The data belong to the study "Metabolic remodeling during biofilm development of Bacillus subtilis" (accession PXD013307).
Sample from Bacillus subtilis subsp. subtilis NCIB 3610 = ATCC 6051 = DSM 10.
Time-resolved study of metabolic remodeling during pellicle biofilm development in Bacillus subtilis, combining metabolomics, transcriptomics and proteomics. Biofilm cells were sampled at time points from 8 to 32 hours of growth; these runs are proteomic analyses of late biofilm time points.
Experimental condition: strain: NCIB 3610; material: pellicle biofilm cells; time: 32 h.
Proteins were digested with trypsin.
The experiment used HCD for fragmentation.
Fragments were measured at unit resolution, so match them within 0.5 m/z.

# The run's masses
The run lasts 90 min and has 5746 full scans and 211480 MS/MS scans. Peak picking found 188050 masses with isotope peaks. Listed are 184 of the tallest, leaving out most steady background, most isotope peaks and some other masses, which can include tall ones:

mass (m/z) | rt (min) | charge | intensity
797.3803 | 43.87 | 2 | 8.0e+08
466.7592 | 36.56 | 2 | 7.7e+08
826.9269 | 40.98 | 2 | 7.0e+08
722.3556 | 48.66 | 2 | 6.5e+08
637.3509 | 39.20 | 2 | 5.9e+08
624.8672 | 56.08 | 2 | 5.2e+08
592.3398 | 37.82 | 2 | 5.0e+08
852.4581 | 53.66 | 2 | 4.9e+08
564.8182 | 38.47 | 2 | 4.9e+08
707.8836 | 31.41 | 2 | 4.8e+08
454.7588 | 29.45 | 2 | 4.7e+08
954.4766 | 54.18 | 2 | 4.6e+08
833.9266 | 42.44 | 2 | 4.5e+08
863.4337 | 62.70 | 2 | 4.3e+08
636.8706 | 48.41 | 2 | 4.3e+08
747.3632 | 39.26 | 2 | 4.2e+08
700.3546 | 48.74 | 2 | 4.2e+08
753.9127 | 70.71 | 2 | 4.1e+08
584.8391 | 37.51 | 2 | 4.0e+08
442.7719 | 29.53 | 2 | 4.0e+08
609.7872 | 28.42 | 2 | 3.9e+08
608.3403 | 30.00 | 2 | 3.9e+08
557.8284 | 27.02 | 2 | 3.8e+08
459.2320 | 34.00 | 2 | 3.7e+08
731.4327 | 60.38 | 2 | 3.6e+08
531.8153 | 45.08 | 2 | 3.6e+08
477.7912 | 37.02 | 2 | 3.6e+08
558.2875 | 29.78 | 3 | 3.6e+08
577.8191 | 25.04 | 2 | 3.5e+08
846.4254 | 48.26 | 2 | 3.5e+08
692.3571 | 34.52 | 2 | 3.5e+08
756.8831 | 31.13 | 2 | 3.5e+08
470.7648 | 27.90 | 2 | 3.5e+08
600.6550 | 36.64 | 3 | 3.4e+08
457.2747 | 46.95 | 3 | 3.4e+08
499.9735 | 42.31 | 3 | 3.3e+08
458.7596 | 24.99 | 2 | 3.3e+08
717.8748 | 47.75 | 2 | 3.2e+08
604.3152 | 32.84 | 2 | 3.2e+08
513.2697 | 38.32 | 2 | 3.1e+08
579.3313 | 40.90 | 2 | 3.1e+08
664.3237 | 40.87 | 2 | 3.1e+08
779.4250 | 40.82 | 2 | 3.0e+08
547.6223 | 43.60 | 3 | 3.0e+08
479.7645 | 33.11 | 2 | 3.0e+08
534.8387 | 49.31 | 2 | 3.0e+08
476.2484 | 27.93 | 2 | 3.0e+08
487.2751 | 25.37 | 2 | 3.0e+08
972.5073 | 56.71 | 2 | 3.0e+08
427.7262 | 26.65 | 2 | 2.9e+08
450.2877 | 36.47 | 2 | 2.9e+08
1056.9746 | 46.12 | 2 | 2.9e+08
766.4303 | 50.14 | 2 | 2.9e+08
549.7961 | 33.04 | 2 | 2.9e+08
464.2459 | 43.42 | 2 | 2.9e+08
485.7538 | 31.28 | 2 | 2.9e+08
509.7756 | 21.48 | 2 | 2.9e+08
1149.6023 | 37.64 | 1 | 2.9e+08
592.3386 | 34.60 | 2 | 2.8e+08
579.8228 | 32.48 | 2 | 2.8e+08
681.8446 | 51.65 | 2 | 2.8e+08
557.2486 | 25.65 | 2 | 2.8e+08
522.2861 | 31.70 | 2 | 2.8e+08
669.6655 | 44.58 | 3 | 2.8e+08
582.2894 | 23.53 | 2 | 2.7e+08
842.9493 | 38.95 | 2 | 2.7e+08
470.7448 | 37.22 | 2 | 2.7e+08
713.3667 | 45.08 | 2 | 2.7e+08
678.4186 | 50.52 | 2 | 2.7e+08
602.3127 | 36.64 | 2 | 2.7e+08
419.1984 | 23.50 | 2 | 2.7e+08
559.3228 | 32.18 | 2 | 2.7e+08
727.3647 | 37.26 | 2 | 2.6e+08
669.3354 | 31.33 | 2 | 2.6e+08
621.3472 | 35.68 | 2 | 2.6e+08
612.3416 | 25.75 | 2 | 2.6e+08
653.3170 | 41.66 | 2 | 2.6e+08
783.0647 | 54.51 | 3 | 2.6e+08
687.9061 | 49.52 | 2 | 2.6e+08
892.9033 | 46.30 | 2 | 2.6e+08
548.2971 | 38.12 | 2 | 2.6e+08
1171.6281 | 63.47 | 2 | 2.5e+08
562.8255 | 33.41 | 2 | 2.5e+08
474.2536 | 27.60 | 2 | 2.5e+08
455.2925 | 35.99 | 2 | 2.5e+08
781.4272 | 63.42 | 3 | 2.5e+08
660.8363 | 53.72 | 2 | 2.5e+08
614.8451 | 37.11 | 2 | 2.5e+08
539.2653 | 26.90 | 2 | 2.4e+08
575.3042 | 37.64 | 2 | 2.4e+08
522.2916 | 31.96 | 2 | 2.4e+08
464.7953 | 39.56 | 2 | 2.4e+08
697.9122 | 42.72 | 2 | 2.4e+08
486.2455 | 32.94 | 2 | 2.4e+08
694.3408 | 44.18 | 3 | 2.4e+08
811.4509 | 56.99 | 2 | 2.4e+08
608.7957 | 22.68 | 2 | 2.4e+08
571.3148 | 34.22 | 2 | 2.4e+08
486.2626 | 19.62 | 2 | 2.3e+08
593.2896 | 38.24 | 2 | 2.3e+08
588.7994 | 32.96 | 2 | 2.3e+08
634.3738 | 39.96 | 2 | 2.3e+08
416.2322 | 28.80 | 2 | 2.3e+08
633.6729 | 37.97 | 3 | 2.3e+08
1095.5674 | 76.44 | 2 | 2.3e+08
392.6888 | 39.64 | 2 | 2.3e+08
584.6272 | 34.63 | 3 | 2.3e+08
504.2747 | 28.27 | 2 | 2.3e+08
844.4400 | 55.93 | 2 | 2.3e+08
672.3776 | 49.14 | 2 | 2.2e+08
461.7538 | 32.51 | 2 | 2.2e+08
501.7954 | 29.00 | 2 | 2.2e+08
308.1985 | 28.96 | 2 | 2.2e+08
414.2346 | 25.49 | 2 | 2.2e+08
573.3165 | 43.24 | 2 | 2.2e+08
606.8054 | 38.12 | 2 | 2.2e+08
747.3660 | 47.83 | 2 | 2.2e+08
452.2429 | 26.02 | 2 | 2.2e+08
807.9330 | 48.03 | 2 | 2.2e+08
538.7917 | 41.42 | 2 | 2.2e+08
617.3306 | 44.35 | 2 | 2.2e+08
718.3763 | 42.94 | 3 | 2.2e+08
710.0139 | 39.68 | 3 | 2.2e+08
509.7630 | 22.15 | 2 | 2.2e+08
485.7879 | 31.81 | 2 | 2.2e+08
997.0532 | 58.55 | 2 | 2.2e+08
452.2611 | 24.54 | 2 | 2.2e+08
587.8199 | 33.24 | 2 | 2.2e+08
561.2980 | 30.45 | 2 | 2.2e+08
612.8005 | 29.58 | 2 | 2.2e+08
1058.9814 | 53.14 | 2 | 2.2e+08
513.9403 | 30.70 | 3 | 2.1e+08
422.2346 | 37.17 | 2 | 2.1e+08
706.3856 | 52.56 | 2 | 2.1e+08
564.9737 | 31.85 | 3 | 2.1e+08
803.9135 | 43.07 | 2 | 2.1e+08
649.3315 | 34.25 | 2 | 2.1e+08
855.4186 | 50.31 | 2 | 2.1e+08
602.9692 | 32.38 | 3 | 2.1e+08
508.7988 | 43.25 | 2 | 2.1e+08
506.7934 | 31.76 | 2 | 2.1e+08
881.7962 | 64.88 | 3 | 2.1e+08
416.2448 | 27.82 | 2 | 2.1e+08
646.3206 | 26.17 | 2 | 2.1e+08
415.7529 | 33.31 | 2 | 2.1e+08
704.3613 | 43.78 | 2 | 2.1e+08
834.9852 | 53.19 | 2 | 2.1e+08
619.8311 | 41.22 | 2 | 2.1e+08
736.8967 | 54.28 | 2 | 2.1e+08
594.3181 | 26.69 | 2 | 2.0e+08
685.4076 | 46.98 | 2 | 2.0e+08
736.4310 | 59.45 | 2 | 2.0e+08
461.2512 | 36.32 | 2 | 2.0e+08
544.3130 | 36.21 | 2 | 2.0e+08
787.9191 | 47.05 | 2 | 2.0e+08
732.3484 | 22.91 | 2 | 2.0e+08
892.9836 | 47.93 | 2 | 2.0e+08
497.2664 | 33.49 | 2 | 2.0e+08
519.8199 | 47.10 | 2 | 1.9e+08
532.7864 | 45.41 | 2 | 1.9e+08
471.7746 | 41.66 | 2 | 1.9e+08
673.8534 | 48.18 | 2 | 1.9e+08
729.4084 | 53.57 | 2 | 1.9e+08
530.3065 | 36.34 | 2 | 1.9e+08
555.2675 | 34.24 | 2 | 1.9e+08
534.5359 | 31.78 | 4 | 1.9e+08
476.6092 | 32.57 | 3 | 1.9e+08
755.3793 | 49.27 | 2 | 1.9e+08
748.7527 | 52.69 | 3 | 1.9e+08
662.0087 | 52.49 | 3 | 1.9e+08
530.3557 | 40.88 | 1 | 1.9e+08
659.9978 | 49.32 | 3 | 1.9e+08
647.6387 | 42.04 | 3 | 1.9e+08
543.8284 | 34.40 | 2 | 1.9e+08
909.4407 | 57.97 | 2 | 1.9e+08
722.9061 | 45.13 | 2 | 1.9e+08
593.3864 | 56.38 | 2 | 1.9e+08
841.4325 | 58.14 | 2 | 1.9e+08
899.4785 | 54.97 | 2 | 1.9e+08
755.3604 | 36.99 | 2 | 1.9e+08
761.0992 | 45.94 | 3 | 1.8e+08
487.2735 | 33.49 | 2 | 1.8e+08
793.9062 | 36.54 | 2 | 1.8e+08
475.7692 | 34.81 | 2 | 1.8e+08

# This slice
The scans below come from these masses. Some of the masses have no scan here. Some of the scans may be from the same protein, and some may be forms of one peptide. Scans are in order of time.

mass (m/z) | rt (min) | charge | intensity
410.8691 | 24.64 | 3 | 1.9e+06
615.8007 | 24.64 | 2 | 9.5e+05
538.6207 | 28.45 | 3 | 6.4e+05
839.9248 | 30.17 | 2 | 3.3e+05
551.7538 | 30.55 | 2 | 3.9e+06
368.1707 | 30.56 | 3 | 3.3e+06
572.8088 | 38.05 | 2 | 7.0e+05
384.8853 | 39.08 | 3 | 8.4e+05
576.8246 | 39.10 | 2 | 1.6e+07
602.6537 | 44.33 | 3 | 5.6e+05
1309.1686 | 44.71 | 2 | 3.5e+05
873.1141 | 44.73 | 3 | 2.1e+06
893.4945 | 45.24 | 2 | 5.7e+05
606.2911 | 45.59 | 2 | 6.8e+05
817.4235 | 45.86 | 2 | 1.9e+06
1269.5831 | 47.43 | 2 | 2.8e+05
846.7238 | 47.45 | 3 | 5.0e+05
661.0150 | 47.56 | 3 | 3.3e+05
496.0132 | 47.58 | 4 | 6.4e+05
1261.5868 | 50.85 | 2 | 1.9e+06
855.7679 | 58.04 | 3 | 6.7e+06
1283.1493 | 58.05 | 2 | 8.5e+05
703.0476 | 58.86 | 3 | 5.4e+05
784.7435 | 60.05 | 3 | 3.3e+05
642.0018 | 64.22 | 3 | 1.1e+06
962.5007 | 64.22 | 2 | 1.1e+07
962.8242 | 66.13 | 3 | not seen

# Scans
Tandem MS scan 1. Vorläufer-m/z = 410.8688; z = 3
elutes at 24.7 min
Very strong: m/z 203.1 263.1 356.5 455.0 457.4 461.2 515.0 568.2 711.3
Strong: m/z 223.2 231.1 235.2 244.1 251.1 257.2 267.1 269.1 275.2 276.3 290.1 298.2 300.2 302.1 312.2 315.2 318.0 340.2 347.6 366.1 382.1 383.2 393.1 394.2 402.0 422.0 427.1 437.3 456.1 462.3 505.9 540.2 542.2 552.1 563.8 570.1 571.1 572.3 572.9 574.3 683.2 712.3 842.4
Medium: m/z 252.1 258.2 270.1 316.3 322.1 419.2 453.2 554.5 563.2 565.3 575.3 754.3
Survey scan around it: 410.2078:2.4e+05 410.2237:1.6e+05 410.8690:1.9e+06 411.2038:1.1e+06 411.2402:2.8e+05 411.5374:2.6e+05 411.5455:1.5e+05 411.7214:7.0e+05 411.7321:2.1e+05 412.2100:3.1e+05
Peak identities: 275.2 = y2 +KK, 461.2 = y3 +W, 231.1 = y3^2, 574.3 = y4 +I, 711.3 = y5 +H, 356.5 = y5^2, 842.4 = y6 +M, 422.0 = y6^2, 457.4 = y7^2 +A, 515.0 = y8^2 +D, 572.3 = y9^2 +D, 203.1 = b2 +SD, 318.0 = b3 +D, 257.2 = y2-H2O, 290.1 = a3, 462.3 = y3 iso1, 575.3 = y4 iso1, 712.3 = y5 iso1
Top candidate: SDDAMHIWKK (0.99)

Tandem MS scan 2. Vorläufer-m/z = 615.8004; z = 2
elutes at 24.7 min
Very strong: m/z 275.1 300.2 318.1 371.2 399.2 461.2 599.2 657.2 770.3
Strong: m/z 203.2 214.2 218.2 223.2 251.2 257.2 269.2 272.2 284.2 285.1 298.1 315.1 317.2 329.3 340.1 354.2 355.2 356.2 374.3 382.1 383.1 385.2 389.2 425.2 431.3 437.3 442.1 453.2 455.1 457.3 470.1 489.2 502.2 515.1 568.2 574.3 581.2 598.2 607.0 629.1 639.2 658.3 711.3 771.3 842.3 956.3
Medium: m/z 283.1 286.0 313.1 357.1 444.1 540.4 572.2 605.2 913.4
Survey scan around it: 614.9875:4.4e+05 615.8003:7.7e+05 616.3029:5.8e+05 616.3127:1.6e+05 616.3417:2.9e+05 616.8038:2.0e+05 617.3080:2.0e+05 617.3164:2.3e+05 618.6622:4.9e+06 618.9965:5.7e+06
The same neutral mass as scan 1, in a different charge state and at about the same time. Recurring here: scan 1's y2, y3, y4, y5, y5^2, y6, y7^2 and y8^2.
Peak identities: 275.1 = y2 +KK, 461.2 = y3 +W, 574.3 = y4 +I, 711.3 = y5 +H, 356.2 = y5^2, 842.3 = y6 +M, 913.4 = y7 +A, 457.3 = y7^2, 515.1 = y8^2 +D, 203.2 = b2 +SD, 318.1 = b3 +D, 389.2 = b4 +A, 657.2 = b6 +MH, 770.3 = b7 +I, 956.3 = b8 +W, 257.2 = y2-H2O, 300.2 = b3-H2O, 371.2 = b4-H2O, 639.2 = b6-H2O, 607.0 = precursor-H2O^2, 658.3 = b6 iso1, 771.3 = b7 iso1
Top candidate: SDDAMHIWKK (0.99)

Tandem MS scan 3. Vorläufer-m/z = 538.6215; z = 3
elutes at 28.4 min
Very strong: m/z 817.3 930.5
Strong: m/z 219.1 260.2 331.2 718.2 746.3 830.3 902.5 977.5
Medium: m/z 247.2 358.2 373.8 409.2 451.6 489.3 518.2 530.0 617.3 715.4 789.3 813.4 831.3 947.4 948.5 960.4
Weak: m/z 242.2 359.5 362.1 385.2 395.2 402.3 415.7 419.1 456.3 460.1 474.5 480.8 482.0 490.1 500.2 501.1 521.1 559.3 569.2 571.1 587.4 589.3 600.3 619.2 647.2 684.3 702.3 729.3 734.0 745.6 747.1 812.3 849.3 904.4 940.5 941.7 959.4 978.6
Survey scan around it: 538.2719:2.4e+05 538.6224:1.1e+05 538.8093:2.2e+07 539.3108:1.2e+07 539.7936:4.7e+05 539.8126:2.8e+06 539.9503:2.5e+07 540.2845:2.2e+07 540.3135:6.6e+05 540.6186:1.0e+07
Peak identities: no assignments
Top candidate: not identified

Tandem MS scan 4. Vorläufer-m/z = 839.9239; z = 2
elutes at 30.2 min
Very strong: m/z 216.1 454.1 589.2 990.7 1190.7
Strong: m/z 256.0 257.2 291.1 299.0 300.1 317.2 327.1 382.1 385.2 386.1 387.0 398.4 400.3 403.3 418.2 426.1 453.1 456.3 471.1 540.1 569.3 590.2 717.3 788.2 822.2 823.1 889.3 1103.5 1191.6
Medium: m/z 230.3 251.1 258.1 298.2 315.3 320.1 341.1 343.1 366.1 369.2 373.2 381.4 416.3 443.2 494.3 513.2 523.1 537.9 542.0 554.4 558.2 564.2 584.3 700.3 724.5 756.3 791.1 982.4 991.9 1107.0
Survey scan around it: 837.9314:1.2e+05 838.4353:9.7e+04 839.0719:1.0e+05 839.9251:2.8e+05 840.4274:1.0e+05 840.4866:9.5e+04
Peak identities: 403.3 = y3 +QQK, 589.2 = y4 +W, 717.3 = y5 +Q, 788.2 = y6 +A, 889.3 = y7 +T, 990.7 = y8 +T, 1103.5 = y9 +I, 1190.7 = y10 +S, 216.1 = b2 +SQ, 317.2 = b3 +T, 418.2 = b4 +T, 257.2 = y2-H2O, 385.2 = y3-H2O, 700.3 = y5-NH3, 299.0 = b3-H2O, 400.3 = b4-H2O, 471.1 = b5-H2O, 558.2 = b6-H2O, 590.2 = y4 iso1, 1191.6 = y10 iso1
Top candidate: SQTTASITTAQWQQK (0.99)

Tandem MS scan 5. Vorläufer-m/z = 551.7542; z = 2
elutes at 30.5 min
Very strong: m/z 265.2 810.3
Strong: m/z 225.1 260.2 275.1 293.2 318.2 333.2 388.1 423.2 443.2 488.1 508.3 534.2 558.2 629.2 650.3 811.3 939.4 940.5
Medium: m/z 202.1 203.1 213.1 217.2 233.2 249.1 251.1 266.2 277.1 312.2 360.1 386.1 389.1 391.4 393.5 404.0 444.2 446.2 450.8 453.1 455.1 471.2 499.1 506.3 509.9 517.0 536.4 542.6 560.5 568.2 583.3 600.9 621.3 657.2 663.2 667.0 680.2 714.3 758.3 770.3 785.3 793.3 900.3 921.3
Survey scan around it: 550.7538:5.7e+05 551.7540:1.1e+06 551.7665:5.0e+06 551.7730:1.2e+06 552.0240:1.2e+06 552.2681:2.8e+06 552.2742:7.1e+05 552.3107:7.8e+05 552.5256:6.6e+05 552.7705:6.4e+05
Compared with scan 1, the neutral mass is about 128.09 Da lighter. The peaks in common include that scan's b2 and b3. Moved by the same mass, divided by the ion's charge: scan 1's y3 to 333.2 (y2 here), y4 to 446.2 (y3 here), y5 to 583.3 (y4 here), y6 to 714.3 (y5 here), y7^2 to 393.5 (y6^2 here).
Peak identities: 333.2 = y2 +WK, 446.2 = y3 +I, 583.3 = y4 +H, 714.3 = y5 +M, 785.3 = y6 +A, 393.5 = y6^2, 900.3 = y7 +D, 450.8 = y7^2, 508.3 = y8^2 +D, 203.1 = b2 +SD, 318.2 = b3 +D, 657.2 = b6 +AMH, 770.3 = b7 +I
Top candidate: SDDAMHIWK (0.90)

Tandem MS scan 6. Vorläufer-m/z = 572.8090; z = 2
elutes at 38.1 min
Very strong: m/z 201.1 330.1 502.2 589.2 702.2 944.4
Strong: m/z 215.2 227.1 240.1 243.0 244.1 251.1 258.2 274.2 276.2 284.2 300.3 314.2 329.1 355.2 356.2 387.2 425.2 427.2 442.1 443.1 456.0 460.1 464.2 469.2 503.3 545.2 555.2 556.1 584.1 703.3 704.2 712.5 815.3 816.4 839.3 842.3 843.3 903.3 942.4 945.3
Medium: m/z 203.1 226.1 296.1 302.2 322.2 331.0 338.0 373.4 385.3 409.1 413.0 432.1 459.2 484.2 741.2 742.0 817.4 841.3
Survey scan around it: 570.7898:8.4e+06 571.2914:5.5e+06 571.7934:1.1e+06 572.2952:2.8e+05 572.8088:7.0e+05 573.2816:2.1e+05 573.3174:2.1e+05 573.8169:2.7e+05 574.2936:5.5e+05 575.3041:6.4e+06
Peak identities: 276.2 = y2 +EK, 502.2 = y4 +PE, 589.2 = y5 +S, 702.2 = y6 +L, 815.3 = y7 +L, 944.4 = y8 +E, 201.1 = b2 +SL, 330.1 = b3 +E, 443.1 = b4 +L, 387.2 = y3-H2O, 484.2 = y4-H2O, 425.2 = b4-H2O, 302.2 = a3, 503.3 = y4 iso1, 703.3 = y6 iso1, 816.4 = y7 iso1, 945.3 = y8 iso1
Top candidate: SLELLSPEEK (0.99)

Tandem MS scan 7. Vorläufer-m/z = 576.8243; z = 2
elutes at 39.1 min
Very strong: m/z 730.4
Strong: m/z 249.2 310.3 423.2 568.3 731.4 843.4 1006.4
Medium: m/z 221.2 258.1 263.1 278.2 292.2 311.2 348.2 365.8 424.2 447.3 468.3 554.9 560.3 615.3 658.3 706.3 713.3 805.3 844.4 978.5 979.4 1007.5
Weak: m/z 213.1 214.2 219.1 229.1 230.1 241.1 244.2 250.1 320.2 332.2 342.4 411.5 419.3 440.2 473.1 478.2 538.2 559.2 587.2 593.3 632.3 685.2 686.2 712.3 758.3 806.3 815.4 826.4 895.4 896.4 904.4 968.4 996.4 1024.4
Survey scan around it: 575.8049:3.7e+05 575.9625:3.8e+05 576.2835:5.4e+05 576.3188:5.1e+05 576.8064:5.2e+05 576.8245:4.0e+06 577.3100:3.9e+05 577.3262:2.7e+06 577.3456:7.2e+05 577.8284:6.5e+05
Peak identities: 310.3 = y2 +YK, 423.2 = y3 +L, 538.2 = y4 +D, 895.4 = y7 +PLF, 996.4 = y8 +T, 258.1 = b2 +RT, 468.3 = b4 +PL, 615.3 = b5 +F, 730.4 = b6 +D, 843.4 = b7 +L, 1006.4 = b8 +Y, 292.2 = y2-H2O, 241.1 = b2-NH3, 713.3 = b6-NH3, 826.4 = b7-NH3, 978.5 = y8-H2O or a8, 424.2 = y3 iso1, 731.4 = b6 iso1, 844.4 = b7 iso1, 896.4 = y7 iso1, 1007.5 = b8 iso1
Top candidate: RTPLFDLYK (0.99)

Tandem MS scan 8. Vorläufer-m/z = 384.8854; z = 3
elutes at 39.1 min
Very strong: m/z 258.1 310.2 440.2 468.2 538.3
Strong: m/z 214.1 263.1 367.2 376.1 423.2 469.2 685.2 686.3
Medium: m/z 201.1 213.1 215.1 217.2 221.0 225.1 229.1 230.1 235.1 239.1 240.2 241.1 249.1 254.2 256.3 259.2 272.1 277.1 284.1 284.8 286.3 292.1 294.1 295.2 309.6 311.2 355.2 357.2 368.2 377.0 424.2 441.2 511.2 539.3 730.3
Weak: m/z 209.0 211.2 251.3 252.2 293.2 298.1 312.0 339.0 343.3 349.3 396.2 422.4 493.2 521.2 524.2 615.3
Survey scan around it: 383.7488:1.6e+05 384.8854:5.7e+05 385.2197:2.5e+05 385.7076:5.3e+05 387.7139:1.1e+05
The same neutral mass as scan 7, at another charge and at about the same time. The peaks in common include that scan's b2, b4, b5, b6, y2, y3 and y4.
Peak identities: 310.2 = y2 +YK, 423.2 = y3 +L, 538.3 = y4 +D, 685.2 = y5 +F, 258.1 = b2 +RT, 355.2 = b3 +P, 468.2 = b4 +L, 615.3 = b5 +F, 730.3 = b6 +D, 292.1 = y2-H2O, 230.1 = a2, 469.2 = b4 iso1, 539.3 = y4 iso1, 686.3 = y5 iso1
Top candidate: RTPLFDLYK (0.99)

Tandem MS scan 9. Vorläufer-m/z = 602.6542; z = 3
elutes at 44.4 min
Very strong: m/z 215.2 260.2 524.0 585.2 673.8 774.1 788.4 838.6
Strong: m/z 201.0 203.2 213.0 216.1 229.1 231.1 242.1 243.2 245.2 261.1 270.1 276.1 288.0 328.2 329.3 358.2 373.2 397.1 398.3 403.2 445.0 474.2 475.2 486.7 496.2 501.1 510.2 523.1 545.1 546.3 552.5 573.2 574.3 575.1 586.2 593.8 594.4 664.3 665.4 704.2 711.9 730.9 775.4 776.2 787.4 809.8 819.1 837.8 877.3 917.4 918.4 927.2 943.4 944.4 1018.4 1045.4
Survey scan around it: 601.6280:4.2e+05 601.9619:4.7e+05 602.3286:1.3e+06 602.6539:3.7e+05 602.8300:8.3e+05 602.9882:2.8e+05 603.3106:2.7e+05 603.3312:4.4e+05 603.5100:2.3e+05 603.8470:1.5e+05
Peak identities: 276.1 = y2 +EK, 545.1 = y4 +RL, 943.4 = y8, 523.1 = y9^2 +T, 573.2 = y10^2 +T, 673.8 = y12^2 +SN, 730.9 = y13^2 +L, 774.1 = y14^2 +S, 809.8 = y15^2 +A, 837.8 = y16^2 +G, 260.2 = b3 +MGA, 242.1 = b3-H2O, 944.4 = y8 iso1
Top candidate: MGASLSNTTGLLDRLEK (0.99)

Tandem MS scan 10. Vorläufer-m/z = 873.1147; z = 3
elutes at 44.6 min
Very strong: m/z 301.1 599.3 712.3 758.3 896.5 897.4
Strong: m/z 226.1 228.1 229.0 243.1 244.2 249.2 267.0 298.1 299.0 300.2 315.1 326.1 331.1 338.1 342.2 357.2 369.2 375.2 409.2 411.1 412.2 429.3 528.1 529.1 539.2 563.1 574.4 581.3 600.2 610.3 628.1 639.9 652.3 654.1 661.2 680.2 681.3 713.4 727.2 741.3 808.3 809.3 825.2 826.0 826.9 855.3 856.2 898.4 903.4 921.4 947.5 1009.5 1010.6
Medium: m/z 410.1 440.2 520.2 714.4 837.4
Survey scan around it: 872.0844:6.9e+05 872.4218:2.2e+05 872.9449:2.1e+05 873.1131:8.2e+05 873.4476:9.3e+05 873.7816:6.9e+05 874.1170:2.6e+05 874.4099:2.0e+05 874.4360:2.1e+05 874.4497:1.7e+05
Peak identities: 244.2 = y2 +PK, 301.1 = y3 +G, 429.3 = y4 +Q, 528.1 = y5 +V, 599.3 = y6 +A, 712.3 = y7 +L, 896.5 = y9 +AL, 1009.5 = y10 +I, 267.0 = b2 +EH, 338.1 = b3 +A, 680.2 = b7, 808.3 = b8 +Q, 921.4 = b9 +I, 639.9 = b12^2 +DNQ, 741.3 = b14^2 +SD, 226.1 = y2-H2O, 411.1 = y4-H2O, 412.2 = y4-NH3, 652.3 = a7, 581.3 = y6-H2O or b6, 600.2 = y6 iso1, 713.4 = y7 iso1, 809.3 = b8 iso1, 897.4 = y9 iso1
Top candidate: EHAAGDVQIDNQSDQIALLAVQGPK (0.99)

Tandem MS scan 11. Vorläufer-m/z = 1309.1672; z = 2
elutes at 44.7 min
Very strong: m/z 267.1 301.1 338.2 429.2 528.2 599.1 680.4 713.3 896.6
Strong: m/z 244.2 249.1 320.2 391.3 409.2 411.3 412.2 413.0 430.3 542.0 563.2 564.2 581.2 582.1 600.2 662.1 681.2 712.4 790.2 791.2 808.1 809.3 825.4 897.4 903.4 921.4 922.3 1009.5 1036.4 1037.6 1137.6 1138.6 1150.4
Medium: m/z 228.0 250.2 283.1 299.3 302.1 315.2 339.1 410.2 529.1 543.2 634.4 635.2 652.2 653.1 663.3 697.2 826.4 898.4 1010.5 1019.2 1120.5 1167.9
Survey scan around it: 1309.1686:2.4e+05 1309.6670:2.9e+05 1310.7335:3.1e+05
Same neutral mass as scan 10, at another charge and at about the same time. The peaks in common include that scan's b9, y2, y3, y4, y5, y7, y9 and y10.
Peak identities: 244.2 = y2 +PK, 301.1 = y3 +G, 429.2 = y4 +Q, 528.2 = y5 +V, 712.4 = y7 +LA, 825.4 = y8 +L, 896.6 = y9 +A, 1009.5 = y10 +I, 1137.6 = y11 +Q, 1019.2 = y19^2, 267.1 = b2 +EH, 338.2 = b3 +A, 409.2 = b4 +A, 581.2 = b6 +GD, 680.4 = b7 +V, 921.4 = b9 +QI, 1036.4 = b10 +D, 1150.4 = b11 +N, 283.1 = y3-H2O, 411.3 = y4-H2O, 249.1 = b2-H2O, 563.2 = b6-H2O, 903.4 = b9-H2O, 410.2 = b4 iso1, 529.1 = y5 iso1, 681.2 = b7 iso1, 826.4 = y8 iso1, 897.4 = y9 iso1, 1010.5 = y10 iso1, 1037.6 = b10 iso1
Top candidate: EHAAGDVQIDNQSDQIALLAVQGPK (0.99)

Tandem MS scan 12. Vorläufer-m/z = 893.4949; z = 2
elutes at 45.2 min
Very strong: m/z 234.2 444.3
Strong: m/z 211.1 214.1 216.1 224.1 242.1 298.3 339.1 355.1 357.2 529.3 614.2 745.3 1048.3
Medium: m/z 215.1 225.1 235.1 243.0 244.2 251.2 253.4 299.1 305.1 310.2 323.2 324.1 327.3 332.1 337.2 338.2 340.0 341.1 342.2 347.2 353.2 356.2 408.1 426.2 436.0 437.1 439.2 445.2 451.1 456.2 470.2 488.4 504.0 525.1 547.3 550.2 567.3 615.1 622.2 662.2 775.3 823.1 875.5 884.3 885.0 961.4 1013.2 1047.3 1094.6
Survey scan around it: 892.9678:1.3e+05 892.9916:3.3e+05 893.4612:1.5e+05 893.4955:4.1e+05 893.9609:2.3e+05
Peak identities: no assignments
Top candidate: not identified

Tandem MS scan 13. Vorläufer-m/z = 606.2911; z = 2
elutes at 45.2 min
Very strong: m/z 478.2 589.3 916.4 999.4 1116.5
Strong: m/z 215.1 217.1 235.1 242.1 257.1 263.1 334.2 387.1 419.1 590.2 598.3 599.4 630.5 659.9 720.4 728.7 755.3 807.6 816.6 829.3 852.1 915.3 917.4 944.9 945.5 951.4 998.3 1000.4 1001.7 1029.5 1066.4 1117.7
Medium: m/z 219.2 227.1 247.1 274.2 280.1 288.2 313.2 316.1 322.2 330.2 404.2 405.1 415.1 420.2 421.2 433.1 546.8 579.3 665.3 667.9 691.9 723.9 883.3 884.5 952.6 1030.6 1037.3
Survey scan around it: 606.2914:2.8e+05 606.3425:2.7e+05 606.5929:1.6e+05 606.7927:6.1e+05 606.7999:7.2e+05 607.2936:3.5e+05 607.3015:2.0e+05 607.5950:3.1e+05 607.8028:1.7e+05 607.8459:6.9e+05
Peak identities: no assignments
Top candidate: none found

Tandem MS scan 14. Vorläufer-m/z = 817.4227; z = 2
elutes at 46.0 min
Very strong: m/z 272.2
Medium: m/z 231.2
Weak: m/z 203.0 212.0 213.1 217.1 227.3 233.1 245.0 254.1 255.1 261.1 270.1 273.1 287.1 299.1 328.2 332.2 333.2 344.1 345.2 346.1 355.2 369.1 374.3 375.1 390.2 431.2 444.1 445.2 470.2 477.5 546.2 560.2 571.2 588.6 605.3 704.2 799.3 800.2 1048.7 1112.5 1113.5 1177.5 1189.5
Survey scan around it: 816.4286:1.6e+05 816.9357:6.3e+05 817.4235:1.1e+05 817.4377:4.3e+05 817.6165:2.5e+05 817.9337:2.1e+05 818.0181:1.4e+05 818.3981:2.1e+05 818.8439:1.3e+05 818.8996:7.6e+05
Peak identities: 1189.5 = y12, 332.2 = b3 +AIF
Top candidate: AIFLN(+0.98)SGAEAVENAVK (0.50)

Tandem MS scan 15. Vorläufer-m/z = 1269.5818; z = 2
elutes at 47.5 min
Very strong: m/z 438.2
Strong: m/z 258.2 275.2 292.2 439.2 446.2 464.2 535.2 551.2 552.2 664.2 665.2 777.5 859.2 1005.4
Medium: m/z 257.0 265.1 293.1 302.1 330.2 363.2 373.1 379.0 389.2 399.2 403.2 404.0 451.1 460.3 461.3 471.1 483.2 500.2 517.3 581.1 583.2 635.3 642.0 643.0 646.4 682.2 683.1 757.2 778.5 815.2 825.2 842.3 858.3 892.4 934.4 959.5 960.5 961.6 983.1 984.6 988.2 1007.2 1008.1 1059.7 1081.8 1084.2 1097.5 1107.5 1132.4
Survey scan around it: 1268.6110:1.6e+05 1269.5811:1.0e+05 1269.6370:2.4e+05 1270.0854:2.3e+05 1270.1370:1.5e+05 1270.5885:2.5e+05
Peak identities: 275.2 = y2 +QK, 438.2 = y3 +Y, 551.2 = y4 +I, 777.5 = y6 +LL, 892.4 = y7 +D, 363.2 = b3 +AQY, 464.2 = b4 +T, 535.2 = b5 +A, 682.2 = b6 +M(+15.99), 842.3 = b7 +C(+57.02), 1005.4 = b8 +Y, 258.2 = y2-NH3, 646.4 = y5-H2O, 446.2 = b4-H2O, 517.3 = b5-H2O, 664.2 = b6-H2O, 825.2 = b7-NH3, 988.2 = b8-NH3, 439.2 = y3 iso1, 552.2 = y4 iso1, 778.5 = y6 iso1
Top candidate: AQYTAM(+15.99)C(+57.02)YPDGGTVDDLLIYQK (0.99)

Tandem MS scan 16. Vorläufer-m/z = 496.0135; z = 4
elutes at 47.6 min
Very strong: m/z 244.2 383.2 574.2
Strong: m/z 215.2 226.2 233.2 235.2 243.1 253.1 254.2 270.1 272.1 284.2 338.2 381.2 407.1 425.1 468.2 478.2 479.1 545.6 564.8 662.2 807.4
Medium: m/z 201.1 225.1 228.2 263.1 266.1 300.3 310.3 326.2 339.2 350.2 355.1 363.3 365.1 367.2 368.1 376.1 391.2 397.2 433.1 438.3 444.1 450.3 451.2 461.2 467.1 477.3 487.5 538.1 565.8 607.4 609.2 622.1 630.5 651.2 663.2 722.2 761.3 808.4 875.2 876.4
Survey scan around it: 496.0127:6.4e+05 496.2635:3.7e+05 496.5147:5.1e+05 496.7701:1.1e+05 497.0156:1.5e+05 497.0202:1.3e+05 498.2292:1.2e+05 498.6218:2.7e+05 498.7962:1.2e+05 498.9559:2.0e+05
Peak identities: 244.2 = y2 +PK, 381.2 = y3 +H, 468.2 = y4 +S, 662.2 = y6 +GH, 761.3 = y7 +V, 875.2 = y8 +N, 383.2 = y11^3 +GTL, 630.5 = y12^2 +I, 376.1 = b3 +FID, 651.2 = b6 +FAG, 722.2 = b7 +A, 243.1 = b2-H2O, 233.2 = a2, 663.2 = y6 iso1
Top candidate: FIDFAGAIGTLNVGHSHPK (0.99)

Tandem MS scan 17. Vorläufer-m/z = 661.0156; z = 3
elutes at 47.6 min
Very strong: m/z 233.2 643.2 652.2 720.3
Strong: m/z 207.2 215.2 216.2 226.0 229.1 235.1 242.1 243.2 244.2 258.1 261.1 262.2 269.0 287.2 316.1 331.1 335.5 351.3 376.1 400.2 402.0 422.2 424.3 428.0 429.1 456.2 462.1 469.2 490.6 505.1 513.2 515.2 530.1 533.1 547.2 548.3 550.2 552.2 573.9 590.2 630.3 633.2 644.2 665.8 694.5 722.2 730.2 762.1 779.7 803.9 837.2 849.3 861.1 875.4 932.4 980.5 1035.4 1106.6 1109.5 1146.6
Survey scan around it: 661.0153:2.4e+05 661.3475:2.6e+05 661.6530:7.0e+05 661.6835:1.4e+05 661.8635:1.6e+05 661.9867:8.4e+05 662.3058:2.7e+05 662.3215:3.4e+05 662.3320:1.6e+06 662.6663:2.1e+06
Same neutral mass as scan 16, at another charge and at about the same time. Shared peaks include that scan's b3, b7, y2, y8 and y12^2.
Peak identities: 244.2 = y2 +PK, 875.4 = y8, 1146.6 = y11 +GTL, 573.9 = y11^2, 630.3 = y12^2 +I, 665.8 = y13^2 +A, 694.5 = y14^2 +G, 730.2 = y15^2 +A, 803.9 = y16^2 +F, 261.1 = b2 +FI, 376.1 = b3 +D, 722.2 = b7, 1106.6 = b11, 633.2 = b6-H2O, 233.2 = a2
Top candidate: FIDFAGAIGTLNVGHSHPK (0.99)

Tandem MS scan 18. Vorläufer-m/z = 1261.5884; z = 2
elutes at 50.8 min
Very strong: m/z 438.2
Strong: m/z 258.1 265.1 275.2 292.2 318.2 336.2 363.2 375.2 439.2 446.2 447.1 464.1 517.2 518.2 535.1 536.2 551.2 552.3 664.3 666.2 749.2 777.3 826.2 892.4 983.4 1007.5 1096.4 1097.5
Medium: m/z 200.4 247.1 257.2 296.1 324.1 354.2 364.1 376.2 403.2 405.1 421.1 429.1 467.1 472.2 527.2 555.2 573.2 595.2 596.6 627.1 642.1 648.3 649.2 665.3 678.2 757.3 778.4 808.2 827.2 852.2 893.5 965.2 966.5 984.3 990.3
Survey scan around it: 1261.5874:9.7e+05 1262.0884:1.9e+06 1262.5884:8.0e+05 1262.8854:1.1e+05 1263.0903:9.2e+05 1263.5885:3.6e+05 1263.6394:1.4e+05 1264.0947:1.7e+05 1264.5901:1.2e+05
Relative to scan 15, this peptide measures about 15.99 Da lighter. Recurring here: that scan's b3, b4, b5, y2, y3, y4, y6 and y7. Moved by the same mass: that scan's b6 to 666.2, b7 to 826.2.
Peak identities: 275.2 = y2 +QK, 438.2 = y3 +Y, 551.2 = y4 +I, 664.3 = y5 +L, 777.3 = y6 +L, 892.4 = y7 +D, 1007.5 = y8 +D, 363.2 = b3 +AQY, 464.1 = b4 +T, 535.1 = b5 +A, 666.2 = b6 +M, 826.2 = b7 +C(+57.02), 421.1 = y3-NH3, 446.2 = b4-H2O, 447.1 = b4-NH3, 517.2 = b5-H2O, 648.3 = b6-H2O, 808.2 = b7-H2O, 364.1 = b3 iso1, 439.2 = y3 iso1, 665.3 = y5 iso1, 778.4 = y6 iso1, 827.2 = b7 iso1
Top candidate: AQYTAMC(+57.02)YPDGGTVDDLLIYQK (0.99)

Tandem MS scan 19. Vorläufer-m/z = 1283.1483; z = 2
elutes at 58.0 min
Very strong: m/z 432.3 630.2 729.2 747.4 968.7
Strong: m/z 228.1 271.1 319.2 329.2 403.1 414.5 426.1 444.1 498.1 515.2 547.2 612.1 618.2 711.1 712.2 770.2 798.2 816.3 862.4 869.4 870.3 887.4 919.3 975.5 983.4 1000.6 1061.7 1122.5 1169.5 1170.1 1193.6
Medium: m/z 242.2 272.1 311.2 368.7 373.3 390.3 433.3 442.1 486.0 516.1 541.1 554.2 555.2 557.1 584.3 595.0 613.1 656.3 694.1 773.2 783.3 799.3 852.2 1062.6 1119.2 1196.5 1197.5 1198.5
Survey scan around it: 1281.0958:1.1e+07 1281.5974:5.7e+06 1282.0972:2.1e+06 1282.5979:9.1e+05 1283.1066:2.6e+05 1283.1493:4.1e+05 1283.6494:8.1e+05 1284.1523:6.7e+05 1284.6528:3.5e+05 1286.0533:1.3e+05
Peak identities: 319.2 = y3 +SGR, 432.3 = y4 +I, 547.2 = y5 +D, 618.2 = y6 +A, 747.4 = y7 +E, 862.4 = y8 +D, 975.5 = y9 +I, 1122.5 = y10 +F, 1193.6 = y11 +A, 968.7 = y18^2, 1061.7 = y20^2 +AD, 1119.2 = y21^2 +D, 1169.5 = y22^2 +T, 228.1 = b2 +NL, 329.2 = b3 +T, 444.1 = b4 +D, 515.2 = b5 +A, 630.2 = b6 +D, 729.2 = b7 +V, 816.3 = b8 +S, 887.4 = b9 +A, 1000.6 = b10 +L, 311.2 = b3-H2O, 426.1 = b4-H2O, 498.1 = b5-NH3, 712.2 = b7-NH3, 798.2 = b8-H2O, 869.4 = b9-H2O, 983.4 = b10-NH3, 433.3 = y4 iso1
Top candidate: NLTDADVSALKPFAFIDEADISGR (0.99)

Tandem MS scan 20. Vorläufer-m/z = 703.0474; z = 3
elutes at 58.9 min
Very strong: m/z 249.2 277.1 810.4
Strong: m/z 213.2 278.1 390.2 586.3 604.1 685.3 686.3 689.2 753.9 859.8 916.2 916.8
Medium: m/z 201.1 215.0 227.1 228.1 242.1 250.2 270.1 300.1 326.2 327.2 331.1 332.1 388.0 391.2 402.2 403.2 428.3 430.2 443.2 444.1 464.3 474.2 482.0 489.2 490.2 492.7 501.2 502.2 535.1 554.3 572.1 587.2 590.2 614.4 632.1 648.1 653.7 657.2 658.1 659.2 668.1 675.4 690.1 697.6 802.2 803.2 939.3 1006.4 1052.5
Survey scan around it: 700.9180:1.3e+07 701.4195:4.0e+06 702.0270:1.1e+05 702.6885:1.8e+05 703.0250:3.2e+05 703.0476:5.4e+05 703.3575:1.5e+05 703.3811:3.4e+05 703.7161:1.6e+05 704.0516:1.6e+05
Peak identities: 464.3 = y3 +WMK, 535.1 = y4 +A, 1006.4 = y8, 753.9 = y13^2, 810.4 = y14^2 +I, 859.8 = y15^2 +V, 916.2 = y16^2 +L, 277.1 = b2 +YL, 390.2 = b3 +L, 489.2 = b4 +V, 249.2 = a2
Top candidate: YLLVINASNIDKDLAWMK (0.99)

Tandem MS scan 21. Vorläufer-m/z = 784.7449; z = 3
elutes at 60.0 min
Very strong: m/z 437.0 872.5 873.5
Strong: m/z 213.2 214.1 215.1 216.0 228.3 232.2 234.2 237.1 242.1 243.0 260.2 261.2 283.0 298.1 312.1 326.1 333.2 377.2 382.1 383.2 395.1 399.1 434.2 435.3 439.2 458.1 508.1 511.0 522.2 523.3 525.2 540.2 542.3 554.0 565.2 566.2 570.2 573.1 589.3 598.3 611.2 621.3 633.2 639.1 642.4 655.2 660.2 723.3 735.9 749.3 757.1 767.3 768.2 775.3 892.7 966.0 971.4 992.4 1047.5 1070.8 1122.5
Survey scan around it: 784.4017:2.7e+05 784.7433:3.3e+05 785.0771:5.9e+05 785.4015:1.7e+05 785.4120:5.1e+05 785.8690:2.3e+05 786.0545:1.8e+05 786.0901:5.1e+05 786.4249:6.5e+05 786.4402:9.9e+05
Peak identities: 234.2 = y2 +SK, 333.2 = y3 +V, 434.2 = y4 +T, 660.2 = y6 +LI, 775.3 = y7 +D, 872.5 = y8 +P, 437.0 = y8^2, 971.4 = y9 +V, 1070.8 = y10 +V, 966.0 = y17^2, 1047.5 = y18^2 +Y, 260.2 = b3 +TGT, 570.2 = b5 +YF, 511.0 = b9^2, 216.0 = y2-H2O, 242.1 = b3-H2O, 232.2 = a3, 542.3 = a5, 873.5 = y8 iso1
Top candidate: TGTYFAIEHFDVVPDLITVSK (0.99)

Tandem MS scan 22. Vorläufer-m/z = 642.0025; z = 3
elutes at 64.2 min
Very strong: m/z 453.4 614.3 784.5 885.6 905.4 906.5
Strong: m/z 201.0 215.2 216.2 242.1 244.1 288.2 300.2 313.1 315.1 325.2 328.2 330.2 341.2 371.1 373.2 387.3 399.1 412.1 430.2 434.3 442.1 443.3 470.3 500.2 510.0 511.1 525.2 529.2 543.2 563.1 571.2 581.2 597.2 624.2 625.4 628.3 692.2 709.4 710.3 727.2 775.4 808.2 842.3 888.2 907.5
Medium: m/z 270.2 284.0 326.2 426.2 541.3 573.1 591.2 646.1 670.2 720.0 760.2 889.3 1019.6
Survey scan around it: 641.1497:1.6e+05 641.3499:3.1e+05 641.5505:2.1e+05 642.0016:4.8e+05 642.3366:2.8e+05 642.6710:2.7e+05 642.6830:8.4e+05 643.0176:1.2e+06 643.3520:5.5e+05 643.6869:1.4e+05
Peak identities: 434.3 = y4, 581.2 = y5 +F, 709.4 = y6 +Q, 905.4 = y8 +PV, 453.4 = y8^2, 215.2 = b2 +TI, 330.2 = b3 +D, 591.2 = b6 +FGG, 242.1 = y2-H2O, 710.3 = y6 iso1
Top candidate: TIDFGGWELPVQFSSIK (0.99)

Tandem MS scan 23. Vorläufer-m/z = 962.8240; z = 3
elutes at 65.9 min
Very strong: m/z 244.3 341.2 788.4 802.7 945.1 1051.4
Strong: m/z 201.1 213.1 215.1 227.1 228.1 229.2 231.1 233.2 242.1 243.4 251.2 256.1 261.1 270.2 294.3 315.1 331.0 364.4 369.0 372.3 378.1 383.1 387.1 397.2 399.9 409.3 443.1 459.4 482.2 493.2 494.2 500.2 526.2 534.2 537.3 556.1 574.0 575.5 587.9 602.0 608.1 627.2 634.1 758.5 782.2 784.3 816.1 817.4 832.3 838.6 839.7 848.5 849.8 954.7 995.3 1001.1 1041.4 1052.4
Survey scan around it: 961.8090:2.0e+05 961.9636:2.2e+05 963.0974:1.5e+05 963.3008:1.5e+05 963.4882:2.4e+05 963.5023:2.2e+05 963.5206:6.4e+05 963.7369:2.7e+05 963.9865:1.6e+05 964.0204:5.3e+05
Peak identities: no assignments
Top candidate: not identified

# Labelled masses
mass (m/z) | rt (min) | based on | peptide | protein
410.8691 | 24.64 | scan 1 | SDDAMHIWKK | gcvT
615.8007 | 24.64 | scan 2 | SDDAMHIWKK | gcvT
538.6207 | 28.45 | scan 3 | unknown | -
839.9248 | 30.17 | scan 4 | SQTTASITTAQWQQK | gabT
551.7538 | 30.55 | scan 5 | SDDAMHIWK | gcvT
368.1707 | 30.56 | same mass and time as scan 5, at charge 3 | SDDAMHIWK | gcvT
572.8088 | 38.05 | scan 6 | SLELLSPEEK | yfiV
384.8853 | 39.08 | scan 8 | RTPLFDLYK | gcvT
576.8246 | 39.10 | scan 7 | RTPLFDLYK | gcvT
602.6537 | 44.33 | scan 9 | MGASLSNTTGLLDRLEK | yfiV
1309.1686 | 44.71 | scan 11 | EHAAGDVQIDNQSDQIALLAVQGPK | gcvT
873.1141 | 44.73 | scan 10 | EHAAGDVQIDNQSDQIALLAVQGPK | gcvT
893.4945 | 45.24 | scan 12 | unknown | -
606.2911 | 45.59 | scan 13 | unknown | -
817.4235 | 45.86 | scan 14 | AIFLN(+0.98)SGAEAVENAVK (only a guess) | gabT, if the peptide is right
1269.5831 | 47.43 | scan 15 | AQYTAM(+15.99)C(+57.02)YPDGGTVDDLLIYQK | gcvT
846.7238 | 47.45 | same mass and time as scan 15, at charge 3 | AQYTAM(+15.99)C(+57.02)YPDGGTVDDLLIYQK | gcvT
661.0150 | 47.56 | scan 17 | FIDFAGAIGTLNVGHSHPK | gabT
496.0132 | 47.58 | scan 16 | FIDFAGAIGTLNVGHSHPK | gabT
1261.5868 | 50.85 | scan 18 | AQYTAMC(+57.02)YPDGGTVDDLLIYQK | gcvT
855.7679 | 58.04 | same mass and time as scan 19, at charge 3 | NLTDADVSALKPFAFIDEADISGR | gcvT
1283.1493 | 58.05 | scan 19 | NLTDADVSALKPFAFIDEADISGR | gcvT
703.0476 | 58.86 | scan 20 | YLLVINASNIDKDLAWMK | gcvT
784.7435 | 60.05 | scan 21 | TGTYFAIEHFDVVPDLITVSK | gabT
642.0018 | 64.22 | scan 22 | TIDFGGWELPVQFSSIK | gcvT
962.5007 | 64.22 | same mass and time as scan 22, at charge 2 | TIDFGGWELPVQFSSIK | gcvT
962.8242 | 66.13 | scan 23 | unknown | -

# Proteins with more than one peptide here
- Scans 1, 2, 5, 7, 8, 10, 11, 15, 18, 19, 20 and 22: 8 peptides of Aminomethyltransferase (gcvT, P54378). These scans cover residues 4-12, 18-34, 82-103, 108-150, 157-180 and 201-210 of its 362 residues.
- Scans 4, 16, 17 and 21: 3 peptides of Probable 4-aminobutyrate aminotransferase (gabT, P94427). These scans cover residues 2-16, 49-67 and 261-281 of its 436 residues. Scan 14 may belong here too.
- Scans 6 and 9: 2 peptides of Uncharacterized HTH-type transcriptional regulator YfiV (yfiV, O31564). These scans cover residues 73-89 and 131-140 of its 160 residues.